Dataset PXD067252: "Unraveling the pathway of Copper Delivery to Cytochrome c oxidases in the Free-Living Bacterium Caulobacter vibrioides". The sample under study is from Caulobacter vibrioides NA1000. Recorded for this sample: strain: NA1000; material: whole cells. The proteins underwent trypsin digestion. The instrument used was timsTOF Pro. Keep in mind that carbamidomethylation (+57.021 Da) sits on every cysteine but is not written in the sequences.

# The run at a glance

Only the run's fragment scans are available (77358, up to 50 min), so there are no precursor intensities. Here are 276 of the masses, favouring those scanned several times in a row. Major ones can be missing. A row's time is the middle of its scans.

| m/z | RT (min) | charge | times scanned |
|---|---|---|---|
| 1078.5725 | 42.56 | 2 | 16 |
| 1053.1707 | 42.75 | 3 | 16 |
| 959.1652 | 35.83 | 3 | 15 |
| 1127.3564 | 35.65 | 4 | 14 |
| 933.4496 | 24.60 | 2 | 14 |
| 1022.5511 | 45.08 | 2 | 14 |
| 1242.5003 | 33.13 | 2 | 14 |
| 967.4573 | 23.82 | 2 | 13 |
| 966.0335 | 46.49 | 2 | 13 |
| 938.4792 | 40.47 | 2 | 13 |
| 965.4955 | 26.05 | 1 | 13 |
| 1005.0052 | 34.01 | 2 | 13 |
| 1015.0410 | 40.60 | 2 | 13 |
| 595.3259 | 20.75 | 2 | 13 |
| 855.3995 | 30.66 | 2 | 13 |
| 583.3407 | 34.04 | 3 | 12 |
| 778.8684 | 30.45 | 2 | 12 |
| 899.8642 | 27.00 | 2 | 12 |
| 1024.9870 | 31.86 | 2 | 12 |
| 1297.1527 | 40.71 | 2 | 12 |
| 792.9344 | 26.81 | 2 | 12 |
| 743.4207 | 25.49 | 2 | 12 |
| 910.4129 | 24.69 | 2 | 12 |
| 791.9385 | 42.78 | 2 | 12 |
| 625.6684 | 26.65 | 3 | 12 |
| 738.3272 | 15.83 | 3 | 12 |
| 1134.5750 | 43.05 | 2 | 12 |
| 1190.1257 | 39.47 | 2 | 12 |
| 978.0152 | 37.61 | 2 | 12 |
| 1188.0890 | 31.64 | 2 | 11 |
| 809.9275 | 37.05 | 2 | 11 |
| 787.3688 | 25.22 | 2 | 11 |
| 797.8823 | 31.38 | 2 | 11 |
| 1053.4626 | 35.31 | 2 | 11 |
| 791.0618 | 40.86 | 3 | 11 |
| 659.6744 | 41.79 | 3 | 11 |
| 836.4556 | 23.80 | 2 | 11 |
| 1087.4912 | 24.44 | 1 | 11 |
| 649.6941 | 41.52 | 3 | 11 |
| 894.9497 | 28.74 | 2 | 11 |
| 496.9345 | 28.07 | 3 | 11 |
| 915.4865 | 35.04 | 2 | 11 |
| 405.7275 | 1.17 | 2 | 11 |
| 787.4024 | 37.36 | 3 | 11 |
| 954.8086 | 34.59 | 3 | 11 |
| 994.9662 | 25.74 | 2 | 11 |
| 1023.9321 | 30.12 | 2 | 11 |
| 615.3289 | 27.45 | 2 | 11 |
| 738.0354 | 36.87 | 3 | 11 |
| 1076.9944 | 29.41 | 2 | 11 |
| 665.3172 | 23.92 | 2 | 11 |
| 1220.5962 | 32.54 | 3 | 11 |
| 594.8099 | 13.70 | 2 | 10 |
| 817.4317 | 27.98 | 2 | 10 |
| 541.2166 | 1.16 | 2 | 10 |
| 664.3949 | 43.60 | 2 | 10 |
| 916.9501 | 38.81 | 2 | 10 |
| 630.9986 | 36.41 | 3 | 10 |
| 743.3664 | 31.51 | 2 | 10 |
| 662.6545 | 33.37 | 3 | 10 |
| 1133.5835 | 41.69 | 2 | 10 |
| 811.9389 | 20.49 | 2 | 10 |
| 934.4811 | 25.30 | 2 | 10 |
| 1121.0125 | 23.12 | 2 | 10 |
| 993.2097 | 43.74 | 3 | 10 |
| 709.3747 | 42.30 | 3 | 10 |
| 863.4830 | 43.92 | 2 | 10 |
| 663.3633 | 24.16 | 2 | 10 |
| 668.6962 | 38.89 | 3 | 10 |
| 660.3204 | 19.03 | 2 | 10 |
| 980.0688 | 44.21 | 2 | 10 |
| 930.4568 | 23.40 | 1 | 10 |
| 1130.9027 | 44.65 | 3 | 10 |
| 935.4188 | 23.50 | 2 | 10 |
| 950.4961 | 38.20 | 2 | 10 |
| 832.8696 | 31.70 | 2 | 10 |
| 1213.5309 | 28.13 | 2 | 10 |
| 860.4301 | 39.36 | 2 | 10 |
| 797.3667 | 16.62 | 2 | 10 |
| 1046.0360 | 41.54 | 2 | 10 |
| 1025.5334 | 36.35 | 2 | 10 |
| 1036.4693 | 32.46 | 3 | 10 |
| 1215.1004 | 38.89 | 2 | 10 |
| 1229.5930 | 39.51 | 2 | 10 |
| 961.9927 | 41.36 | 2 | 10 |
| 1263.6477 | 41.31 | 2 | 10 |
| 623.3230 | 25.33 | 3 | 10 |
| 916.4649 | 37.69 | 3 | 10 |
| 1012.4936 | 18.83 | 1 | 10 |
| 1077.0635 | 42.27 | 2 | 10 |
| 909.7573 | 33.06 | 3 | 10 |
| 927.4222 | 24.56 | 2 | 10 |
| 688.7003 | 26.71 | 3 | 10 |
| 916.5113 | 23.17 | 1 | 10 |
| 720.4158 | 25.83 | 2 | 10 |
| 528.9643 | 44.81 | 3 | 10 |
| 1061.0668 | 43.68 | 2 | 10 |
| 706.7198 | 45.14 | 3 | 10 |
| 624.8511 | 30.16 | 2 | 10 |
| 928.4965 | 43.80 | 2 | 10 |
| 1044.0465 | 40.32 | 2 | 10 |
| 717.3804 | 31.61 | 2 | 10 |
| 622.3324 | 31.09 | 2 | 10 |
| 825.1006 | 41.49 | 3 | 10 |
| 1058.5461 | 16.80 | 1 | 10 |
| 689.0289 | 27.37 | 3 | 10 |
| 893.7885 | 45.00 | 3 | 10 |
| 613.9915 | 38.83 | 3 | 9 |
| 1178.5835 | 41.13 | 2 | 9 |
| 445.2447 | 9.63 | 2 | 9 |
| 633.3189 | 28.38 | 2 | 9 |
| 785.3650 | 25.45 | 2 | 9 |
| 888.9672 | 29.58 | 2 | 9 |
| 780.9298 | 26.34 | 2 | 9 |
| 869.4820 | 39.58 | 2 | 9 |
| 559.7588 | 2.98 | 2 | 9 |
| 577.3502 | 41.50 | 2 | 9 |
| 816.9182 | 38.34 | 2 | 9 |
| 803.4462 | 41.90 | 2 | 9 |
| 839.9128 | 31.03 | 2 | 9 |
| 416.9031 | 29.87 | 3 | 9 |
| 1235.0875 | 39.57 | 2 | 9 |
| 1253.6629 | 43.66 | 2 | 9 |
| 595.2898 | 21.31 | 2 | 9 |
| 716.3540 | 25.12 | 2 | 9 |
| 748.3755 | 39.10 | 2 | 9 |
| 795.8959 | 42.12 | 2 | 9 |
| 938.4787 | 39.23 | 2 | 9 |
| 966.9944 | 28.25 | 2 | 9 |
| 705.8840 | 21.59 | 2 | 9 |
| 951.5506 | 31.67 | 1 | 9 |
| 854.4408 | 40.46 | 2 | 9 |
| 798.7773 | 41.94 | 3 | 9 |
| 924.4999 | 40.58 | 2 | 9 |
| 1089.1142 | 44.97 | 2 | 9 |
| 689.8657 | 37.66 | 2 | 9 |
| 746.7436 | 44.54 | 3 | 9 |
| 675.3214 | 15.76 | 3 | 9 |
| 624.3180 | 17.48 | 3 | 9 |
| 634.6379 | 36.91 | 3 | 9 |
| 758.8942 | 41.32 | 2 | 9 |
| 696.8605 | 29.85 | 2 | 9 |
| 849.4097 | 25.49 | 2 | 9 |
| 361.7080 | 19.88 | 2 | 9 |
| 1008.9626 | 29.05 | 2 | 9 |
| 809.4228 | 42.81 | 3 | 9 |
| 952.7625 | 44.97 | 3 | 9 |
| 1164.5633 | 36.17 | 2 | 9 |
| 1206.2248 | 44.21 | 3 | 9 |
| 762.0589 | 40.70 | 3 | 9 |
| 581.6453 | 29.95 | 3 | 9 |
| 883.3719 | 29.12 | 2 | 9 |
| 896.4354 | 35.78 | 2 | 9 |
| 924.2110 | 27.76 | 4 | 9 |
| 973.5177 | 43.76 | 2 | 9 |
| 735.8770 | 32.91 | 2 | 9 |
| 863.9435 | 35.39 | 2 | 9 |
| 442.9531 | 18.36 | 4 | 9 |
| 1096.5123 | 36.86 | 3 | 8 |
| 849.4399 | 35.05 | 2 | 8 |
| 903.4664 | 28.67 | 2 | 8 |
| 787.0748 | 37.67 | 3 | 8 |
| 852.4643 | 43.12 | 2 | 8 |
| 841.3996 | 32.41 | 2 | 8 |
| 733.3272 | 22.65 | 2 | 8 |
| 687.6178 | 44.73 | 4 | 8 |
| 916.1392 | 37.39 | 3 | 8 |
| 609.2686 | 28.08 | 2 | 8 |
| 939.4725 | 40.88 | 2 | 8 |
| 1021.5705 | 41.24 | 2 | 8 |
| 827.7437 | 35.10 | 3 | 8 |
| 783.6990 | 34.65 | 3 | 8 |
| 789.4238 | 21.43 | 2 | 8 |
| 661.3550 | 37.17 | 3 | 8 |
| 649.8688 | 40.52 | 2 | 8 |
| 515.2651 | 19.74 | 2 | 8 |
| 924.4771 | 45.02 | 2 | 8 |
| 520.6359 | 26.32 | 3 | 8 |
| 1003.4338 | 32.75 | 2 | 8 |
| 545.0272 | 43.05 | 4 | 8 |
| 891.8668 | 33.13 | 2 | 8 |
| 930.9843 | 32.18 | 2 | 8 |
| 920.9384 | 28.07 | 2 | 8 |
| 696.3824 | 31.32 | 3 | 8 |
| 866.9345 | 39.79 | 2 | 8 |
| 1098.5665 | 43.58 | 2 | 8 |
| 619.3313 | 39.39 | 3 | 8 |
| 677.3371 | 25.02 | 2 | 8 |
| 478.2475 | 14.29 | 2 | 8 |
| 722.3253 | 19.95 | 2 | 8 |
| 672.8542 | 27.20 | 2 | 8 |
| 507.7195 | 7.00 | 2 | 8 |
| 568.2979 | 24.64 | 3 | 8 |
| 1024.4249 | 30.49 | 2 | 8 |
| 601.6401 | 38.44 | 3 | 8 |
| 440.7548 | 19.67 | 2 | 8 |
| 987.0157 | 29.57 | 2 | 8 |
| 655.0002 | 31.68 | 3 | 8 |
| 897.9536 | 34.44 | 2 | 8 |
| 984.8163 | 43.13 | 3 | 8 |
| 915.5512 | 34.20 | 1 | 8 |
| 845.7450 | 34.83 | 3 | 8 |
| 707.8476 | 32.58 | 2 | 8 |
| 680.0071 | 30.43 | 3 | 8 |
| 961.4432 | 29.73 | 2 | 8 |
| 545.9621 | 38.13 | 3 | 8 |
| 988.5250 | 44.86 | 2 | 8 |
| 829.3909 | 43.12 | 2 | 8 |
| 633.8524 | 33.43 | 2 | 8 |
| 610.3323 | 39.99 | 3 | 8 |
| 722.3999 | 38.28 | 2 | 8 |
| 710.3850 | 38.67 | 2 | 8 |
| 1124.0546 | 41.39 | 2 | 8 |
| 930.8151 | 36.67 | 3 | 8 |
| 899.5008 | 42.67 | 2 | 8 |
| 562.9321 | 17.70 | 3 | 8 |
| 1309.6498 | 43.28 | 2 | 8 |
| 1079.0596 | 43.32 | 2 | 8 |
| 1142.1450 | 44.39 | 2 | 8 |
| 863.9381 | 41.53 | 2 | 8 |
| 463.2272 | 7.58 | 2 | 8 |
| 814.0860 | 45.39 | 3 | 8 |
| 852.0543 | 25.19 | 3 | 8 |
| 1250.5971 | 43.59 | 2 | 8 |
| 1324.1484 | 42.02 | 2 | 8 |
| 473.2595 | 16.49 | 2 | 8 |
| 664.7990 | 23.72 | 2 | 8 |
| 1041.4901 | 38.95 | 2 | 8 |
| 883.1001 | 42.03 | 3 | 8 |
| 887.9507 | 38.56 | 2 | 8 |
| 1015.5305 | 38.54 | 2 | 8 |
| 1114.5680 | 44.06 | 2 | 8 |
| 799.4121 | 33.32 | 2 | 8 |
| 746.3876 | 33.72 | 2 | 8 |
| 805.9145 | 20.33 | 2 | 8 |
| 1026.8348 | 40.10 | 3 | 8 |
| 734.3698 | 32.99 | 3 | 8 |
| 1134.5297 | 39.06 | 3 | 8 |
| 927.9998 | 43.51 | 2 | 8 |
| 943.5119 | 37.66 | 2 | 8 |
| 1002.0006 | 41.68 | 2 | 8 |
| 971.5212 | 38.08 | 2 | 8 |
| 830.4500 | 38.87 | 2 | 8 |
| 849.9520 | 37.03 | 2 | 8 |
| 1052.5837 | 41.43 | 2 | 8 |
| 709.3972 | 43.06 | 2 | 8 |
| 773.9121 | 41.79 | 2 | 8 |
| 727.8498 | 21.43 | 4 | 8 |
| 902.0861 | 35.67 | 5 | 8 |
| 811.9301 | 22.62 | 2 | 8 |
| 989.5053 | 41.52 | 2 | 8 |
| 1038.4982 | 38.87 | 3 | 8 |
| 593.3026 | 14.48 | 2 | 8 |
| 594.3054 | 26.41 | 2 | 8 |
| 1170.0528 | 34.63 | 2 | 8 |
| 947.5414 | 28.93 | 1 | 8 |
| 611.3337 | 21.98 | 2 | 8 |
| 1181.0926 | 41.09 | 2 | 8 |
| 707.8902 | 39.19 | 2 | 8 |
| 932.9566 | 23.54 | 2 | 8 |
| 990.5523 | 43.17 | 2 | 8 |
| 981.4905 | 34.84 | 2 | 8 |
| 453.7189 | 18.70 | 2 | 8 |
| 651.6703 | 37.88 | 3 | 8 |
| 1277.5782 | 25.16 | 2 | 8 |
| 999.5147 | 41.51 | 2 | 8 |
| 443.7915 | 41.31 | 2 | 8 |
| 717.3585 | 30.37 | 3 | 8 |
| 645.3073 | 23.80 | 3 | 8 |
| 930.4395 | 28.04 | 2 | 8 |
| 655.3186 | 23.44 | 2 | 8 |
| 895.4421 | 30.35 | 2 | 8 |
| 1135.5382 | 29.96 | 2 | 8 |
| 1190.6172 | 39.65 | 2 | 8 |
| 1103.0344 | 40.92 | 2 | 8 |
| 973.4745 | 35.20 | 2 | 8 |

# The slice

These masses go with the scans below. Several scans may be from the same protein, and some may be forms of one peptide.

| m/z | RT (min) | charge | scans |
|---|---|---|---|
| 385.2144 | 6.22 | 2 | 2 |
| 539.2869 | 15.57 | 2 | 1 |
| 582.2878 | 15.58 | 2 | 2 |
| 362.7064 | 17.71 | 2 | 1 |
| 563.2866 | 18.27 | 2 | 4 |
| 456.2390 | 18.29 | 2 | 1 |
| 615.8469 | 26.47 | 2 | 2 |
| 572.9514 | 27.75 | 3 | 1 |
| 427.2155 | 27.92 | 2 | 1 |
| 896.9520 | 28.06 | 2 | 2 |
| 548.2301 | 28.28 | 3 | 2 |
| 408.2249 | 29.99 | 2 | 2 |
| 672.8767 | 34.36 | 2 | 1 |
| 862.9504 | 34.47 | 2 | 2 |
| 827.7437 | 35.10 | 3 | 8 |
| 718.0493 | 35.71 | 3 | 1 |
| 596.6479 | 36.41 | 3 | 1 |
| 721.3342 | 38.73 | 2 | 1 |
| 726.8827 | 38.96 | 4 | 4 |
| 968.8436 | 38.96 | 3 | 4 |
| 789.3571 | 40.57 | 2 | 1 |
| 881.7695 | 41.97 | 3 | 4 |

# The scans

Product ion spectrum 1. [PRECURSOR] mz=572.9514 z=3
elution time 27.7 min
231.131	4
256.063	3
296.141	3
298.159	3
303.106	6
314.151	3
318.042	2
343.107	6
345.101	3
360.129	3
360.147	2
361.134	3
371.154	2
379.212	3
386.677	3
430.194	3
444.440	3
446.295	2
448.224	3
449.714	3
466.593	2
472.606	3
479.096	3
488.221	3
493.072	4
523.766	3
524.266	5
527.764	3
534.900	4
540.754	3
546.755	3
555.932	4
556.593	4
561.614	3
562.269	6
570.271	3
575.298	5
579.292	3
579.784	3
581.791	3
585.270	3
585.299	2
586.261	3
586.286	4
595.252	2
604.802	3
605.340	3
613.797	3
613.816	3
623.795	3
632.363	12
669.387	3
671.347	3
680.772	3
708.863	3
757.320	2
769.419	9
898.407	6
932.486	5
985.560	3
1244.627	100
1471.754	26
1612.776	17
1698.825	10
Possible identities:
1) NMGGIPTNYHGEVVTK (99%)
Assigned peaks:
- 231.131: y(2)-NH3
- 303.106: b(3)
- 343.107: b(4)-NH3
- 360.129: b(4)
- 446.295: y(4)
- 523.766: y(9)++
- 570.271: b(6)
- 613.816: y(11)-H2O++
- 632.363: y(6)
- 769.419: y(7)
- 932.486: y(8)
- 1244.627: y(11)
- 1471.754: y(14)

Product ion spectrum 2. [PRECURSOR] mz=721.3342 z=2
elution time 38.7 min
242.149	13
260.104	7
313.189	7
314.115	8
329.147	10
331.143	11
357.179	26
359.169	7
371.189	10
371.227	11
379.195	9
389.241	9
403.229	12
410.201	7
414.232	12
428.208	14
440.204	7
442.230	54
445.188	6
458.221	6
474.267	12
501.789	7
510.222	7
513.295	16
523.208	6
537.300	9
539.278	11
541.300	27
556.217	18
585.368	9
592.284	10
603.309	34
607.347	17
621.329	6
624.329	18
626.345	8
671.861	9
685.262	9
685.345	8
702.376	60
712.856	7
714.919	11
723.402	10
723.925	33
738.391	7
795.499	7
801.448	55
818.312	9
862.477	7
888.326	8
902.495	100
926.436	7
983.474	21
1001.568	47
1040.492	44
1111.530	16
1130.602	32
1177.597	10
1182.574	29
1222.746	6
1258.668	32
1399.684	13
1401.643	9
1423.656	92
Possible identities:
1) QMAAGGGMMAFELK (99%)
Assigned peaks:
- 260.104: b(2)
- 314.115: b(3)-NH3
- 331.143: b(3)
- 371.227: y(3)-H2O
- 389.241: y(3)
- 556.217: b(7)-NH3
- 607.347: y(5)
- 738.391: y(6)
- 818.312: b(9)-NH3
- 926.436: y(8)
- 983.474: y(9)
- 1040.492: y(10)
- 1111.530: y(11)
- 1182.574: y(12)
Probable co-eluting peptide: ALGAEVTVVEAIDR, 2+, precursor 721.90. Ions: b(3) 242.149, b(4) 313.189, y(3) 403.229, b(5) 442.230, y(4) 474.267, b(6) 541.300, y(5) 603.309, y(6) 702.376, y(7) 801.448, y(8) 902.495, y(9) 1001.568, y(10) 1130.602, y(12) 1258.668

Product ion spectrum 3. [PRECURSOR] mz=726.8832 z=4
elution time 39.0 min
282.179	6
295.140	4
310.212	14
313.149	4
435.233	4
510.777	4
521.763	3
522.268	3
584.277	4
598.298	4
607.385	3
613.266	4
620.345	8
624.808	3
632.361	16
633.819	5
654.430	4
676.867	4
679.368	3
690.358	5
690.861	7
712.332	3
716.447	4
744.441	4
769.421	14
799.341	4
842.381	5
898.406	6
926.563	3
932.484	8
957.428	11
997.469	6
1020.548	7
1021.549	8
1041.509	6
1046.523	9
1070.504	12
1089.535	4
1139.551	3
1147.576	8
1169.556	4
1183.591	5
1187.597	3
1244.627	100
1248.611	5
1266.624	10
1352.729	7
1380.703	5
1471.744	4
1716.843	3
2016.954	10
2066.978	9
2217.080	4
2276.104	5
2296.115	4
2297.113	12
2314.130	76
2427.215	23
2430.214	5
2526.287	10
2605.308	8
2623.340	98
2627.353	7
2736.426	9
Compared with scan 1, the neutral mass is about 1187.67 Da heavier. Shared peaks include that scan's y(6), y(7), y(8), y(11) and y(14).
Possible identities:
1) APIPVLPTVHYNMGGIPTNYHGEVVTK (99%)
Assigned peaks:
- 282.179: b(3)
- 295.140: int. PTN-H2O
- 310.212: int. IPV
- 313.149: int. PTN
- 435.233: int. PTVH
- 598.298: int. PTVHY
- 607.385: int. PVLPTV
- 632.361: y(6)
- 679.368: y(12)++
- 769.421: y(7)
- 932.484: y(8)
- 1046.523: y(9)
- 1147.576: y(10)
- 1244.627: y(11)
- 1471.744: y(14)
- 1716.843: y(16)
- 2016.954: y(18)
- 2217.080: y(20)
- 2296.115: y(21)-H2O
- 2297.113: y(21)-NH3
- 2314.130: y(21)
- 2427.215: y(22)
- 2526.287: y(23)
- 2605.308: y(24)-H2O
- 2623.340: y(24)
- 2736.426: y(25)

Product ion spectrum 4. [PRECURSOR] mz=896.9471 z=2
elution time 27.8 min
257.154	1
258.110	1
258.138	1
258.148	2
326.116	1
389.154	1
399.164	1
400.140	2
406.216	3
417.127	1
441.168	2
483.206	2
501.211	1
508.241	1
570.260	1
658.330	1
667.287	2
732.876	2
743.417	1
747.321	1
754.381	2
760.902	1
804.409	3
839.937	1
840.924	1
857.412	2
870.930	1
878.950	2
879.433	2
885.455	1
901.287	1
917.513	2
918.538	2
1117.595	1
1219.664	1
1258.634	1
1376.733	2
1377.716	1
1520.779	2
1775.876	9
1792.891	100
Possible identities:
1) NASGSTGTAELRLEMQK (90%)
Assigned peaks:
- 258.148: y(2)-NH3
- 399.164: b(5)-H2O
- 400.140: b(5)-NH3
- 406.216: y(3)
- 747.321: b(9)
- 760.902: y(14)++
- 804.409: y(15)++
- 839.937: y(16)++
- 917.513: y(7)
- 1117.595: y(9)
- 1258.634: b(13)
- 1376.733: y(12)
- 1520.779: y(14)
- 1792.891: precursor

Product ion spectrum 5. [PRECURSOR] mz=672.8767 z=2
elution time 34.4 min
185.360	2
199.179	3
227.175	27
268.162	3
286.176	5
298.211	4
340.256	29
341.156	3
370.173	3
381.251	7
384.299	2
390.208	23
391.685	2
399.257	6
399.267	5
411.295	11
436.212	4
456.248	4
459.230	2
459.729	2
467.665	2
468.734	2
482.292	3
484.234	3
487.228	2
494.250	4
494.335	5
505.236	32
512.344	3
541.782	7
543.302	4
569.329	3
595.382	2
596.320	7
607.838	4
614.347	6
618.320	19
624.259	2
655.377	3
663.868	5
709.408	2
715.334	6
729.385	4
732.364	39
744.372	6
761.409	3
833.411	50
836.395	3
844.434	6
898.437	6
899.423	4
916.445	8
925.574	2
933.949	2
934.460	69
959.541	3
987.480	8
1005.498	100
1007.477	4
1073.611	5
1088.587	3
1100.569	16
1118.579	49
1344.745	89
Possible identities:
1) LLIATTNLDSQR (99%)
Assigned peaks:
- 199.179: a(2)
- 227.175: b(2)
- 286.176: int. IAT
- 298.211: int. LIA
- 340.256: b(3)
- 390.208: y(3)
- 399.257: int. LIAT
- 411.295: b(4)
- 487.228: y(4)-H2O
- 494.250: y(9)-H2O++
- 494.335: b(5)-H2O
- 505.236: y(4)
- 512.344: b(5)
- 595.382: b(6)-H2O
- 618.320: y(5)
- 663.868: precursor-H2O++
- 715.334: y(6)-NH3
- 732.364: y(6)
- 833.411: y(7)
- 916.445: y(8)-H2O
- 934.460: y(8)
- 987.480: y(9)-H2O
- 1005.498: y(9)
- 1100.569: y(10)-H2O
- 1118.579: y(10)
- 1344.745: precursor

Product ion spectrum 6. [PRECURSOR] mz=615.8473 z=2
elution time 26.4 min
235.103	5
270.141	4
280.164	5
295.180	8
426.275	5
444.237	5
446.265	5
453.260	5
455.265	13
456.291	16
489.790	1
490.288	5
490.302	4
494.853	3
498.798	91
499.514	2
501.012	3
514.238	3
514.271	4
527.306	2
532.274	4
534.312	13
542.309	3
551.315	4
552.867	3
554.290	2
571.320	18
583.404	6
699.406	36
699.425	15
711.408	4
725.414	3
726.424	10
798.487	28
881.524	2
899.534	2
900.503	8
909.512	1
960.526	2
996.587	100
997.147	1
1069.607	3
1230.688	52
Possible identities:
1) YAPTVKDLAPR (99%)
Assigned peaks:
- 235.103: b(2)
- 456.291: y(4)
- 489.790: y(9)-H2O++
- 490.288: y(9)-NH3++
- 498.798: y(9)++
- 514.271: b(5)-H2O
- 532.274: b(5)
- 534.312: y(10)++
- 554.290: y(5)-NH3
- 571.320: y(5)
- 699.406: y(6)
- 798.487: y(7)
- 881.524: y(8)-H2O
- 899.534: y(8)
- 996.587: y(9)
- 1230.688: precursor

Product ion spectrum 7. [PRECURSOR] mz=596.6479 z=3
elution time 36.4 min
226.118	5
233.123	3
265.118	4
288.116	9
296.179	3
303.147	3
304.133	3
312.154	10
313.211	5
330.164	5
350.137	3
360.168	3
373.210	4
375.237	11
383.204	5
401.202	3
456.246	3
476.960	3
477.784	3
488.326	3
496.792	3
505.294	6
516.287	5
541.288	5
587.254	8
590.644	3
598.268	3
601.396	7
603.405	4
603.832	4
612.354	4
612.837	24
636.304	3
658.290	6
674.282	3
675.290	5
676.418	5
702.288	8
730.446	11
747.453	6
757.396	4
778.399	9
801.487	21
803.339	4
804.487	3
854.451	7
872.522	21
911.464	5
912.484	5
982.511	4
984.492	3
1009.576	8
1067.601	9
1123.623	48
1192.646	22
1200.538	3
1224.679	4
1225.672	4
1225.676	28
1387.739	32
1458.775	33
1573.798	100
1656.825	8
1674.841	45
Possible identities:
1) LTDAYTGGHAAELLSLR (99%)
Assigned peaks:
- 265.118: int. YT
- 312.154: b(3)-H2O
- 330.164: b(3)
- 350.137: int. DAY
- 373.210: a(4)
- 375.237: y(3)
- 401.202: b(4)
- 488.326: y(4)
- 505.294: y(9)++
- 590.644: precursor-H2O+++
- 601.396: y(5)
- 603.832: y(12)-H2O++
- 612.837: y(12)++
- 730.446: y(6)
- 778.399: y(15)-H2O++
- 801.487: y(7)
- 872.522: y(8)
- 1009.576: y(9)
- 1123.623: y(11)
- 1224.679: y(12)
- 1225.672: y(12) 13C
- 1387.739: y(13)
- 1458.775: y(14)
- 1573.798: y(15)
- 1656.825: y(16)-H2O
- 1674.841: y(16)

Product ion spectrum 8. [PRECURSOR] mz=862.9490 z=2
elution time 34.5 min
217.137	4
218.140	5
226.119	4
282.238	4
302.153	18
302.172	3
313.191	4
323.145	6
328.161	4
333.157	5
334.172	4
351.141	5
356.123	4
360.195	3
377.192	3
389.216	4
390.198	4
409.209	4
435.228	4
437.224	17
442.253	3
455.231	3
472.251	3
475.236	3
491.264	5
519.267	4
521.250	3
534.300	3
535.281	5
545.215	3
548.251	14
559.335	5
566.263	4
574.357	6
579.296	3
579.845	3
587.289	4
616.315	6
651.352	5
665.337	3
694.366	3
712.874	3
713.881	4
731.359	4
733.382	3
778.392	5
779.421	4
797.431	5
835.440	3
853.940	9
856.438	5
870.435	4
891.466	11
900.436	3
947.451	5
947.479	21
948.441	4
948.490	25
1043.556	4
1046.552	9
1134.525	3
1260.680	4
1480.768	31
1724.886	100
Possible identities:
1) MIGYTLVGSNDLDKAK (99%)
Assigned peaks:
- 217.137: a(2)
- 302.153: b(3)
- 437.224: y(8)-NH3++
- 548.251: b(5)-H2O
- 566.263: b(5)
- 574.357: y(5)
- 797.431: y(15)++
- 835.440: b(8)
- 853.940: precursor-H2O++
- 947.479: y(9)
- 948.490: y(9) 13C
- 1046.552: y(10)
- 1134.525: b(11)-NH3
- 1260.680: y(12)
- 1480.768: y(14)
- 1724.886: precursor

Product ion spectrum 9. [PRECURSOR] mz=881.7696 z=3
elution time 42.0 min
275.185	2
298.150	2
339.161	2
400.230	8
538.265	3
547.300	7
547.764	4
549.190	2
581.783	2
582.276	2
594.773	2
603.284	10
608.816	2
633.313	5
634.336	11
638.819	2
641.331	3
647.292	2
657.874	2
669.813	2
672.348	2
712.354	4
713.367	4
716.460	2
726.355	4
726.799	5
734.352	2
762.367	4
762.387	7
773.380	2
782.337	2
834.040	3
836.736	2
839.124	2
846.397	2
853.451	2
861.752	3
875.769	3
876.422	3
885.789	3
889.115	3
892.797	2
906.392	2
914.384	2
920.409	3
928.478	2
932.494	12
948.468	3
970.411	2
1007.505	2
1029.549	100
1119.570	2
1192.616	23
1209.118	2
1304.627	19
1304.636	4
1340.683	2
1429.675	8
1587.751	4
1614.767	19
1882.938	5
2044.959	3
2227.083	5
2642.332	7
Possible identities:
1) WLEDHPAVEQVFYPGLQSFPQR (90%)
Assigned peaks:
- 400.230: y(3)
- 538.265: int. QVFY
- 547.300: y(4)
- 594.773: b(10)-NH3++
- 603.284: b(10)++
- 634.336: y(5)
- 726.355: b(12)++
- 762.387: y(6)
- 875.769: precursor-H2O+++
- 876.422: b(15)-NH3++
- 932.494: y(8)
- 948.468: b(8)
- 1029.549: y(9)
- 1192.616: y(10)
- 1304.627: b(11)
- 1614.767: b(13)
- 2227.083: b(19)-NH3

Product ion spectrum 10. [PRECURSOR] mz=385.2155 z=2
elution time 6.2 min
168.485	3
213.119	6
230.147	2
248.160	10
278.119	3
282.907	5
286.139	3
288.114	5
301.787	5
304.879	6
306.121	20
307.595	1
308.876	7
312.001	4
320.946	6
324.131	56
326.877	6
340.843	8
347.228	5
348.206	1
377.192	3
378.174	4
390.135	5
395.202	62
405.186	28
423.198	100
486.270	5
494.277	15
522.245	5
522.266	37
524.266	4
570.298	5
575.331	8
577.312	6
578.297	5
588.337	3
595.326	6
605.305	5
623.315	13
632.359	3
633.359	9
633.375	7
Possible identities:
1) HGEVVTK (99%)
Assigned peaks:
- 230.147: y(2)-H2O
- 248.160: y(2)
- 286.139: int. GEV
- 306.121: b(3)-H2O
- 324.131: b(3)
- 347.228: y(3)
- 395.202: a(4)
- 405.186: b(4)-H2O
- 423.198: b(4)
- 522.266: b(5)
- 605.305: b(6)-H2O
- 623.315: b(6)
- 632.359: y(6)

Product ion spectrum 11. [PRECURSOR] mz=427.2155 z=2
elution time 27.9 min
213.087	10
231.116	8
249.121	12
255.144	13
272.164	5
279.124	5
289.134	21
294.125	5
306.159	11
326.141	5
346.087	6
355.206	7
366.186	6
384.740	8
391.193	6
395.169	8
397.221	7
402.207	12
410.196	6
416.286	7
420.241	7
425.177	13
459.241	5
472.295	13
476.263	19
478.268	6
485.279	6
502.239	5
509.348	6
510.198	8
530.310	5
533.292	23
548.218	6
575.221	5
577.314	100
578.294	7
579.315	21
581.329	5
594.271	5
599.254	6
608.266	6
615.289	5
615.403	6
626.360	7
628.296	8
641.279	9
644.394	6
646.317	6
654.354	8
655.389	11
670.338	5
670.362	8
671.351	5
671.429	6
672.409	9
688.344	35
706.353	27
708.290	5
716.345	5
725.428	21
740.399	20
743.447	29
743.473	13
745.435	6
Possible identities:
1) FETGLMR (95%)
Assigned peaks:
- 249.121: a(2)
- 289.134: y(2)-NH3
- 306.159: y(2)
- 459.241: y(4)-NH3
- 476.263: y(4)
- 577.314: y(5)
- 688.344: y(6)-H2O
- 706.353: y(6)

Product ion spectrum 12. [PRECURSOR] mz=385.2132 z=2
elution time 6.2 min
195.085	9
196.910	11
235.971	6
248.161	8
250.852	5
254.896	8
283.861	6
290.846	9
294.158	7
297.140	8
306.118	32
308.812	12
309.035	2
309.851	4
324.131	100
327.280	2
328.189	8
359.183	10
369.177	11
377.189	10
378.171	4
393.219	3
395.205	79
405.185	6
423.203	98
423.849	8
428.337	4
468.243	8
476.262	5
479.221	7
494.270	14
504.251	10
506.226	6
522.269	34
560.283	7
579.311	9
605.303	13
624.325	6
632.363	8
The same precursor as scan 10 and at about the same time. The peaks in common include that scan's b(3), b(4), b(5), y(2) and y(6).
Possible identities:
1) HGEVVTK (95%)
Assigned peaks:
- 195.085: b(2)
- 248.161: y(2)
- 306.118: b(3)-H2O
- 324.131: b(3)
- 328.189: int. EVV
- 395.205: a(4)
- 405.185: b(4)-H2O
- 423.203: b(4)
- 494.270: a(5)
- 522.269: b(5)
- 605.303: b(6)-H2O
- 632.363: y(6)

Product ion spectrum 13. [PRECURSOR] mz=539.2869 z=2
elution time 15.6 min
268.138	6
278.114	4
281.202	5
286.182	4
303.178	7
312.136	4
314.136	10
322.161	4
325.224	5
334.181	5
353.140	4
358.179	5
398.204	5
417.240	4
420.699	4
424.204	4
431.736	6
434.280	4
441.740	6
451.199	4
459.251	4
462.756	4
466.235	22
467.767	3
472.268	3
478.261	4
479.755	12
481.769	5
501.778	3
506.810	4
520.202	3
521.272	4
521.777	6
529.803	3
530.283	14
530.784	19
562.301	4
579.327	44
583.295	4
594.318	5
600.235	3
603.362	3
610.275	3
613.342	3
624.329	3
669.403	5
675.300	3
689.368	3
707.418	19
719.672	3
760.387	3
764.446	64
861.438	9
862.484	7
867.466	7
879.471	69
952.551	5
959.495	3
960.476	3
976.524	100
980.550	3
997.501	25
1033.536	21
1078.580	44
Possible identities:
1) TPDGKIYQR (99%)
Assigned peaks:
- 303.178: y(2)
- 314.136: b(3)
- 398.204: int. PDGK
- 530.283: precursor-H2O++
- 530.784: precursor-H2O++ 13C
- 562.301: y(4)-NH3
- 579.327: y(4)
- 707.418: y(5)
- 764.446: y(6)
- 879.471: y(7)
- 959.495: y(8)-NH3
- 976.524: y(8)

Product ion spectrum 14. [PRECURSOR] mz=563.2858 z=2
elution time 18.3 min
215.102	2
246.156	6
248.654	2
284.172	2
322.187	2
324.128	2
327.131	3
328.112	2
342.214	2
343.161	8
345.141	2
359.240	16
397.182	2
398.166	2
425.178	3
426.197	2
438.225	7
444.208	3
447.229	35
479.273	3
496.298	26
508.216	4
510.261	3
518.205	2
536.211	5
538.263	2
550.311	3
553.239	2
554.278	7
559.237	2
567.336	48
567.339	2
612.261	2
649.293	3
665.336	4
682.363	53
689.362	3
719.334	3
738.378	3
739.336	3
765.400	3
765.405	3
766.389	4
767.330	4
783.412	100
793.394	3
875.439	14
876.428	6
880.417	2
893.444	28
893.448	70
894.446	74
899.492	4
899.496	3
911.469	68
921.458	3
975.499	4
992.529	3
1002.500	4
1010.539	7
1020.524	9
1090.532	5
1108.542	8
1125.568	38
Possible identities:
1) DVQTDAHLAR (99%)
Assigned peaks:
- 215.102: b(2)
- 246.156: y(2)
- 284.172: y(5)++
- 322.187: int. AHL
- 324.128: int. DAH
- 327.131: int. QTD-H2O
- 342.214: y(3)-NH3
- 343.161: b(3)
- 345.141: int. QTD
- 359.240: y(3)
- 425.178: int. TDAH
- 426.197: b(4)-H2O
- 444.208: b(4)
- 447.229: y(8)-H2O++
- 479.273: y(4)-NH3
- 496.298: y(4)
- 550.311: y(5)-NH3
- 554.278: precursor-H2O++
- 559.237: b(5)
- 567.336: y(5)
- 612.261: b(6)-H2O
- 665.336: y(6)-NH3
- 682.363: y(6)
- 739.336: a(7)
- 765.400: y(7)-H2O
- 766.389: y(7)-NH3
- 767.330: b(7)
- 783.412: y(7)
- 880.417: b(8)
- 894.446: y(8)-NH3
- 911.469: y(8)
- 992.529: y(9)-H2O
- 1010.539: y(9)
- 1125.568: precursor

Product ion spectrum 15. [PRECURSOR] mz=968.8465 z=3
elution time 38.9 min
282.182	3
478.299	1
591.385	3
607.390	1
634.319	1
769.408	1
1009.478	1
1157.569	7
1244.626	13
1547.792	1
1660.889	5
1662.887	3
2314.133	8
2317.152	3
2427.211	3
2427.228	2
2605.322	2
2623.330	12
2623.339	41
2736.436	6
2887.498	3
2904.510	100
The same neutral mass as scan 3, in a different charge state and at about the same time. Shared peaks include scan 3's b(3), y(11), y(21), y(22), y(24) and y(25).
Possible identities:
1) APIPVLPTVHYNMGGIPTNYHGEVVTK (90%)
Assigned peaks:
- 282.182: b(3)
- 478.299: b(5)
- 591.385: b(6)
- 1157.569: y(21)++
- 1244.626: y(11)
- 1547.792: b(15)
- 1660.889: b(16)
- 2314.133: y(21)
- 2427.211: y(22)
- 2605.322: y(24)-H2O
- 2623.330: y(24)
- 2736.436: y(25)
- 2904.510: precursor

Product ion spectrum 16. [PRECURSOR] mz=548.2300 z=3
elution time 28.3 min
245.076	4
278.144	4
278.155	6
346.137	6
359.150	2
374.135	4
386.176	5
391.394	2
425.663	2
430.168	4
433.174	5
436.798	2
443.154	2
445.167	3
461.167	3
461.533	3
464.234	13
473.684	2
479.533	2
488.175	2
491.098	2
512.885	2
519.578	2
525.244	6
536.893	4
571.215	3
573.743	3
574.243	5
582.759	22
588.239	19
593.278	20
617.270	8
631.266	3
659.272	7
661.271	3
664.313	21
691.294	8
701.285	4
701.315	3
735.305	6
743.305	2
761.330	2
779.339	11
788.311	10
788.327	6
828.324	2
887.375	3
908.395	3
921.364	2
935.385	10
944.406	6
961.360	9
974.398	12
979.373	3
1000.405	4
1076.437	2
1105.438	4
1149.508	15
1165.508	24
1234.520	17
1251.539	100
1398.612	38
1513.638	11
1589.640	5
Possible identities:
1) EDFSDRNDAEWMK (99%)
Assigned peaks:
- 245.076: b(2)
- 278.155: y(2)
- 374.135: b(3)-H2O
- 386.176: int. DRN
- 461.167: b(4)-H2O
- 464.234: y(3)
- 525.244: y(8)++
- 574.243: y(9)-NH3++
- 582.759: y(9)++
- 593.278: y(4)
- 617.270: y(10)-H2O++
- 664.313: y(5)
- 691.294: y(11)-NH3++
- 761.330: y(6)-H2O
- 779.339: y(6)
- 961.360: b(8)-H2O
- 979.373: b(8)
- 1234.520: y(10)-NH3
- 1251.539: y(10)
- 1398.612: y(11)
- 1513.638: y(12)

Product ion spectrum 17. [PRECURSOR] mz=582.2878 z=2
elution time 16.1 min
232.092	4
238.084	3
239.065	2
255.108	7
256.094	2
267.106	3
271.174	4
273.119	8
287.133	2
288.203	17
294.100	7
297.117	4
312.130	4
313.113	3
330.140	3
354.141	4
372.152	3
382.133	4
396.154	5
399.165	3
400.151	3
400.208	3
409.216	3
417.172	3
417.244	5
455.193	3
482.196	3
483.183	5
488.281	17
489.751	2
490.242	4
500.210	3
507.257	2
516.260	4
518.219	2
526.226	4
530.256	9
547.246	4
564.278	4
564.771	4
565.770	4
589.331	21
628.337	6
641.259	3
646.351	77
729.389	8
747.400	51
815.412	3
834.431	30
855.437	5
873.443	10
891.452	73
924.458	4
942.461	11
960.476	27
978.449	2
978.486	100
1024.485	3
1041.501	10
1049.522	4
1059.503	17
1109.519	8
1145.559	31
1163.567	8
Compared with scan 4, the neutral mass is about 629.32 Da lighter. Moved by the same mass, divided by the ion's charge: scan 4's y(7) to 288.203 (y(2) here), y(9) to 488.281 (y(4) here), y(12) to 747.400 (y(7) here), y(14) to 891.452 (y(9) here), y(15)++ to 489.751 (y(10)++ here).
Possible identities:
1) NASGSTGTAELR (99%)
Assigned peaks:
- 232.092: int. SGS
- 255.108: b(3)-H2O
- 256.094: b(3)-NH3
- 271.174: y(2)-NH3
- 273.119: b(3)
- 288.203: y(2)
- 312.130: b(4)-H2O
- 313.113: b(4)-NH3
- 330.140: b(4)
- 399.165: b(5)-H2O
- 400.151: b(5)-NH3
- 417.172: b(5)
- 417.244: y(3)
- 488.281: y(4)
- 489.751: y(10)++
- 500.210: b(6)-H2O
- 516.260: y(11)-H2O++
- 518.219: b(6)
- 589.331: y(5)
- 628.337: y(6)-H2O
- 646.351: y(6)
- 729.389: y(7)-H2O
- 747.400: y(7)
- 834.431: y(8)
- 873.443: y(9)-H2O
- 891.452: y(9)
- 960.476: y(10)-H2O
- 978.486: y(10)
- 1049.522: y(11)
- 1163.567: precursor

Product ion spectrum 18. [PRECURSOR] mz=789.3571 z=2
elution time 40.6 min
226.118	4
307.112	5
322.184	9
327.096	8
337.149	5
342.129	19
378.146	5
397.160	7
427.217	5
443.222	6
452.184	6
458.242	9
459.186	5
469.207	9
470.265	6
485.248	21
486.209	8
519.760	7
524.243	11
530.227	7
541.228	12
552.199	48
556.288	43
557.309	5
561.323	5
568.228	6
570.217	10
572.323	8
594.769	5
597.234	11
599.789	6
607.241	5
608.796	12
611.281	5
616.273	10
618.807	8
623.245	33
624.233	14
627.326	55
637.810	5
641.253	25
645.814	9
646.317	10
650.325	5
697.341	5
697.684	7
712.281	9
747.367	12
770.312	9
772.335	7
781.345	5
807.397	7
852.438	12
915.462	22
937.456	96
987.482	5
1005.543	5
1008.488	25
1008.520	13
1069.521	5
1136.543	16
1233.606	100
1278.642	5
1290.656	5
Possible identities:
1) GDDGPQAFYAAYFR (99%)
Assigned peaks:
- 226.118: int. PQ
- 322.184: y(2)
- 327.096: b(4)-H2O
- 469.207: int. YAAY
- 485.248: y(3)
- 552.199: b(6)-H2O
- 556.288: y(4)
- 570.217: b(6)
- 608.796: y(10)-NH3++
- 623.245: b(7)-H2O
- 624.233: b(7)-NH3
- 627.326: y(5)
- 641.253: b(7)
- 645.814: y(11)++
- 646.317: y(11)++ 13C
- 770.312: b(8)-H2O
- 937.456: y(7)
- 1008.488: y(8)
- 1136.543: y(9)
- 1233.606: y(10)

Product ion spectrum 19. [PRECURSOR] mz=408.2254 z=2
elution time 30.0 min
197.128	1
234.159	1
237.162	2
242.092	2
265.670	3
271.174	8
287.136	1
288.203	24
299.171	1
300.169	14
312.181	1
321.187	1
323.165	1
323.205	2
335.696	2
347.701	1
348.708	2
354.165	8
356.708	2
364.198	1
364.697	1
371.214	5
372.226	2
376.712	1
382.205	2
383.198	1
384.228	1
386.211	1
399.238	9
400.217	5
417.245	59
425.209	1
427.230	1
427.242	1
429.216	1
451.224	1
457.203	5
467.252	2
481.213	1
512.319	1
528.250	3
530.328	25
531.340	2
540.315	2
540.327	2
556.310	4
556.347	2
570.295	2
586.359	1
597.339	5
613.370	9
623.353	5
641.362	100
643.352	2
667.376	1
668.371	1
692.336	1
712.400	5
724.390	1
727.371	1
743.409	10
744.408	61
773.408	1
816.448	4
Possible identities: none found

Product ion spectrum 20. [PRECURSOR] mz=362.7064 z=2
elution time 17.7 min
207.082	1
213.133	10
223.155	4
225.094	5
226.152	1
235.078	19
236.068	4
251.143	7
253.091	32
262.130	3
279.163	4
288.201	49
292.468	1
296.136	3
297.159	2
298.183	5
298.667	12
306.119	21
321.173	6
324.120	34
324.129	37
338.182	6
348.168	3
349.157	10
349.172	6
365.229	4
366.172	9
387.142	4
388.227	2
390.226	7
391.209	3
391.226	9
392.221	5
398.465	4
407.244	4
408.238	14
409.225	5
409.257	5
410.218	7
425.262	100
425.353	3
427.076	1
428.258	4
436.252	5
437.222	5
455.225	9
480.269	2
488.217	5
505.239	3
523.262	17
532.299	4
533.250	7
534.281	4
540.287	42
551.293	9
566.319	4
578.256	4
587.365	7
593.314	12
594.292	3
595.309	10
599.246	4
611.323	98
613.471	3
Possible identities: no reliable match

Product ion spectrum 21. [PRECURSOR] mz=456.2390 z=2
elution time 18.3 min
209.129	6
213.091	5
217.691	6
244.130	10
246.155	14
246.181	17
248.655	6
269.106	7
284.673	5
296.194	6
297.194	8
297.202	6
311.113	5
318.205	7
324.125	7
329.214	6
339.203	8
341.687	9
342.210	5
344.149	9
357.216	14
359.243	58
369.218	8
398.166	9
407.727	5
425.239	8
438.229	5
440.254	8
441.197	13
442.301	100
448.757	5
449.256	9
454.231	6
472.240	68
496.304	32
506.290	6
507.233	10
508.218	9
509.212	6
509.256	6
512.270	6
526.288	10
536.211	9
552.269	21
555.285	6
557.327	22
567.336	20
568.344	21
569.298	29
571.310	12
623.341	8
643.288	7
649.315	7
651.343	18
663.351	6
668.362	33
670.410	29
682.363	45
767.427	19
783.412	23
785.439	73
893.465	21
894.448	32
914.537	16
Compared with scan 14, the neutral mass is about 214.09 Da lighter. Shared peaks include scan 14's y(2), y(3), y(4), y(5), y(6) and y(7).
Possible identities:
1) QTDAHLAR (99%)
Assigned peaks:
- 246.155: y(2)
- 248.655: y(4)++
- 341.687: y(6)++
- 342.210: y(3)-NH3
- 359.243: y(3)
- 398.166: b(4)-H2O
- 496.304: y(4)
- 536.211: b(5)-NH3
- 567.336: y(5)
- 682.363: y(6)
- 783.412: y(7)

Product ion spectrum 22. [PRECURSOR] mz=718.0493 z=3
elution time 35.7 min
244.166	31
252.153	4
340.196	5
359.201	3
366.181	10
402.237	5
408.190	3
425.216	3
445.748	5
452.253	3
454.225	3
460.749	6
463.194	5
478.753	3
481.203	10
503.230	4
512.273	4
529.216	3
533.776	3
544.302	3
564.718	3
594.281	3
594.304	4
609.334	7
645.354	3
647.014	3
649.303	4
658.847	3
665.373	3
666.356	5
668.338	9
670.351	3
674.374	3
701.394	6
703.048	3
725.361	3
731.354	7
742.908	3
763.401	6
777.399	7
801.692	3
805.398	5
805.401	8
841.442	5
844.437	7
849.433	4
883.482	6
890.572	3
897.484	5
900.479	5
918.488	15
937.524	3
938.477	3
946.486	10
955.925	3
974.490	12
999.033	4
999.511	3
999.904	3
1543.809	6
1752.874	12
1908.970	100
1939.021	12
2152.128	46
Possible identities:
1) GVGPNKDHIFLHLDHLDPK (99%)
Assigned peaks:
- 244.166: y(2)
- 366.181: int. DHI
- 408.190: b(5)-NH3
- 425.216: b(5)
- 478.753: y(8)-H2O++
- 481.203: int. DHLD
- 544.302: y(9)++
- 609.334: y(5)
- 647.014: y(16)+++
- 665.373: y(11)-H2O++
- 668.338: b(7)
- 674.374: y(11)++
- 742.908: y(12)++
- 763.401: b(14)-H2O++
- 777.399: a(8)
- 805.398: b(8)
- 897.484: b(16)++
- 900.479: b(9)-H2O
- 918.488: b(9)
- 946.486: b(17)-NH3++
- 974.490: y(8)
- 1543.809: b(14)
- 1908.970: b(17)
- 1939.021: y(16)
- 2152.128: precursor

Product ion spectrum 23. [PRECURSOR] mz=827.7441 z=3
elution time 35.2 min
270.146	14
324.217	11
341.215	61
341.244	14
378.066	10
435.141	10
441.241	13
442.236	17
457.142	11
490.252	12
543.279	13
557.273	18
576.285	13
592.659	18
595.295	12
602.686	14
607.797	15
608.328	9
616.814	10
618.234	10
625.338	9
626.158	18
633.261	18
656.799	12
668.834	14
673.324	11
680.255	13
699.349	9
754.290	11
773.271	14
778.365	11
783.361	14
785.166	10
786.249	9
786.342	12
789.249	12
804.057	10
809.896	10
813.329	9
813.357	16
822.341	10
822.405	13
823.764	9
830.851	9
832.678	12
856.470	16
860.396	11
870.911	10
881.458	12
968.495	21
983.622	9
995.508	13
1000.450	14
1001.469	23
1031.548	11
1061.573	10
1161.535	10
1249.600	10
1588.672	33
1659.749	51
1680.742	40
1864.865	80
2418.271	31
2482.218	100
Possible identities:
1) IDYRPVHSYTMSDDIAYIPPK (90%)
Assigned peaks:
- 341.215: y(3)
- 441.241: b(7)++
- 557.273: b(9)-H2O++
- 607.797: b(10)-H2O++
- 616.814: b(10)++
- 673.324: b(11)-H2O++
- 783.361: b(13)++
- 860.396: y(15)-H2O++
- 881.458: b(7)
- 968.495: b(8)
- 1031.548: y(9)
- 1249.600: y(11)
- 1680.742: b(14)
- 1864.865: b(16)

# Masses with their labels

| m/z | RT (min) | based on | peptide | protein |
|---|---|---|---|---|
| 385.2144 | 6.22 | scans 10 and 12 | HGEVVTK | Succinate dehydrogenase flavoprotein subunit (A0A0H3CCQ9) |
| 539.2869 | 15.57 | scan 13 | TPDGKIYQR | Succinate dehydrogenase flavoprotein subunit (A0A0H3CCQ9) |
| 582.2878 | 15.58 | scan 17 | NASGSTGTAELR | Succinate dehydrogenase flavoprotein subunit (A0A0H3CCQ9) |
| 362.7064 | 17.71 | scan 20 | unknown | - |
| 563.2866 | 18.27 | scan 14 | DVQTDAHLAR | Succinate dehydrogenase flavoprotein subunit (A0A0H3CCQ9) |
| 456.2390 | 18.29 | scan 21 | QTDAHLAR | Succinate dehydrogenase flavoprotein subunit (A0A0H3CCQ9) |
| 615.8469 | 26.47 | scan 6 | YAPTVKDLAPR | Succinate dehydrogenase flavoprotein subunit (A0A0H3CCQ9) |
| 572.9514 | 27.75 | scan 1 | NMGGIPTNYHGEVVTK | Succinate dehydrogenase flavoprotein subunit (A0A0H3CCQ9) |
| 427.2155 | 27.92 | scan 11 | FETGLMR | Patatin family phospholipase domain protein (A0A0H3CCM4) |
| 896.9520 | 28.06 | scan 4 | NASGSTGTAELRLEMQK | Succinate dehydrogenase flavoprotein subunit (A0A0H3CCQ9) |
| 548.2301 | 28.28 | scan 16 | EDFSDRNDAEWMK | Succinate dehydrogenase flavoprotein subunit (A0A0H3CCQ9) |
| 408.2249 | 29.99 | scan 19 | unknown | - |
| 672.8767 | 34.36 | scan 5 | LLIATTNLDSQR | Patatin family phospholipase domain protein (A0A0H3CCM4) |
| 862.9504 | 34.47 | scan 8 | MIGYTLVGSNDLDKAK | Glyoxalase family protein (A0A0H3C765) |
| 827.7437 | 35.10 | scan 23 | IDYRPVHSYTMSDDIAYIPPK | Succinate dehydrogenase flavoprotein subunit (A0A0H3CCQ9) |
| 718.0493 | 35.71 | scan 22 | GVGPNKDHIFLHLDHLDPK | Succinate dehydrogenase flavoprotein subunit (A0A0H3CCQ9) |
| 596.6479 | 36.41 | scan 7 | LTDAYTGGHAAELLSLR | Patatin family phospholipase domain protein (A0A0H3CCM4) |
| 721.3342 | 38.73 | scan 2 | QMAAGGGMMAFELK | L-methionine gamma-lyase (A0A0H3CCV9) |
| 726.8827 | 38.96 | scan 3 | APIPVLPTVHYNMGGIPTNYHGEVVTK | Succinate dehydrogenase flavoprotein subunit (A0A0H3CCQ9) |
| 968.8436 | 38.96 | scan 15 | APIPVLPTVHYNMGGIPTNYHGEVVTK | Succinate dehydrogenase flavoprotein subunit (A0A0H3CCQ9) |
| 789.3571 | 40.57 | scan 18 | GDDGPQAFYAAYFR | Glyoxalase family protein (A0A0H3C765) |
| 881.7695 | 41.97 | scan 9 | WLEDHPAVEQVFYPGLQSFPQR | L-methionine gamma-lyase (A0A0H3CCV9) |

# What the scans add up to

- Scans 1, 3, 4, 6, 10, 12, 13, 14, 15, 16, 17, 21, 22 and 23: 12 peptides of Succinate dehydrogenase flavoprotein subunit (CCNA_03642, A0A0H3CCQ9). These scans cover residues 112-120, 278-288, 304-322, 346-372, 435-444, 450-466, 544-556 and 571-591 of its 595 residues.
- Scans 2 and 9: 2 peptides of L-methionine gamma-lyase (CCNA_03271, A0A0H3CCV9). These scans cover residues 277-298 and 304-317 of its 401 residues.
- Scans 5, 7 and 11: 3 peptides of Patatin family phospholipase domain protein (CCNA_03602, A0A0H3CCM4). These scans cover residues 133-149, 191-202 and 356-362 of its 424 residues.
- Scans 8 and 18: 2 peptides of Glyoxalase family protein (CCNA_01038, A0A0H3C765). These scans cover residues 1-16 and 101-114 of its 129 residues.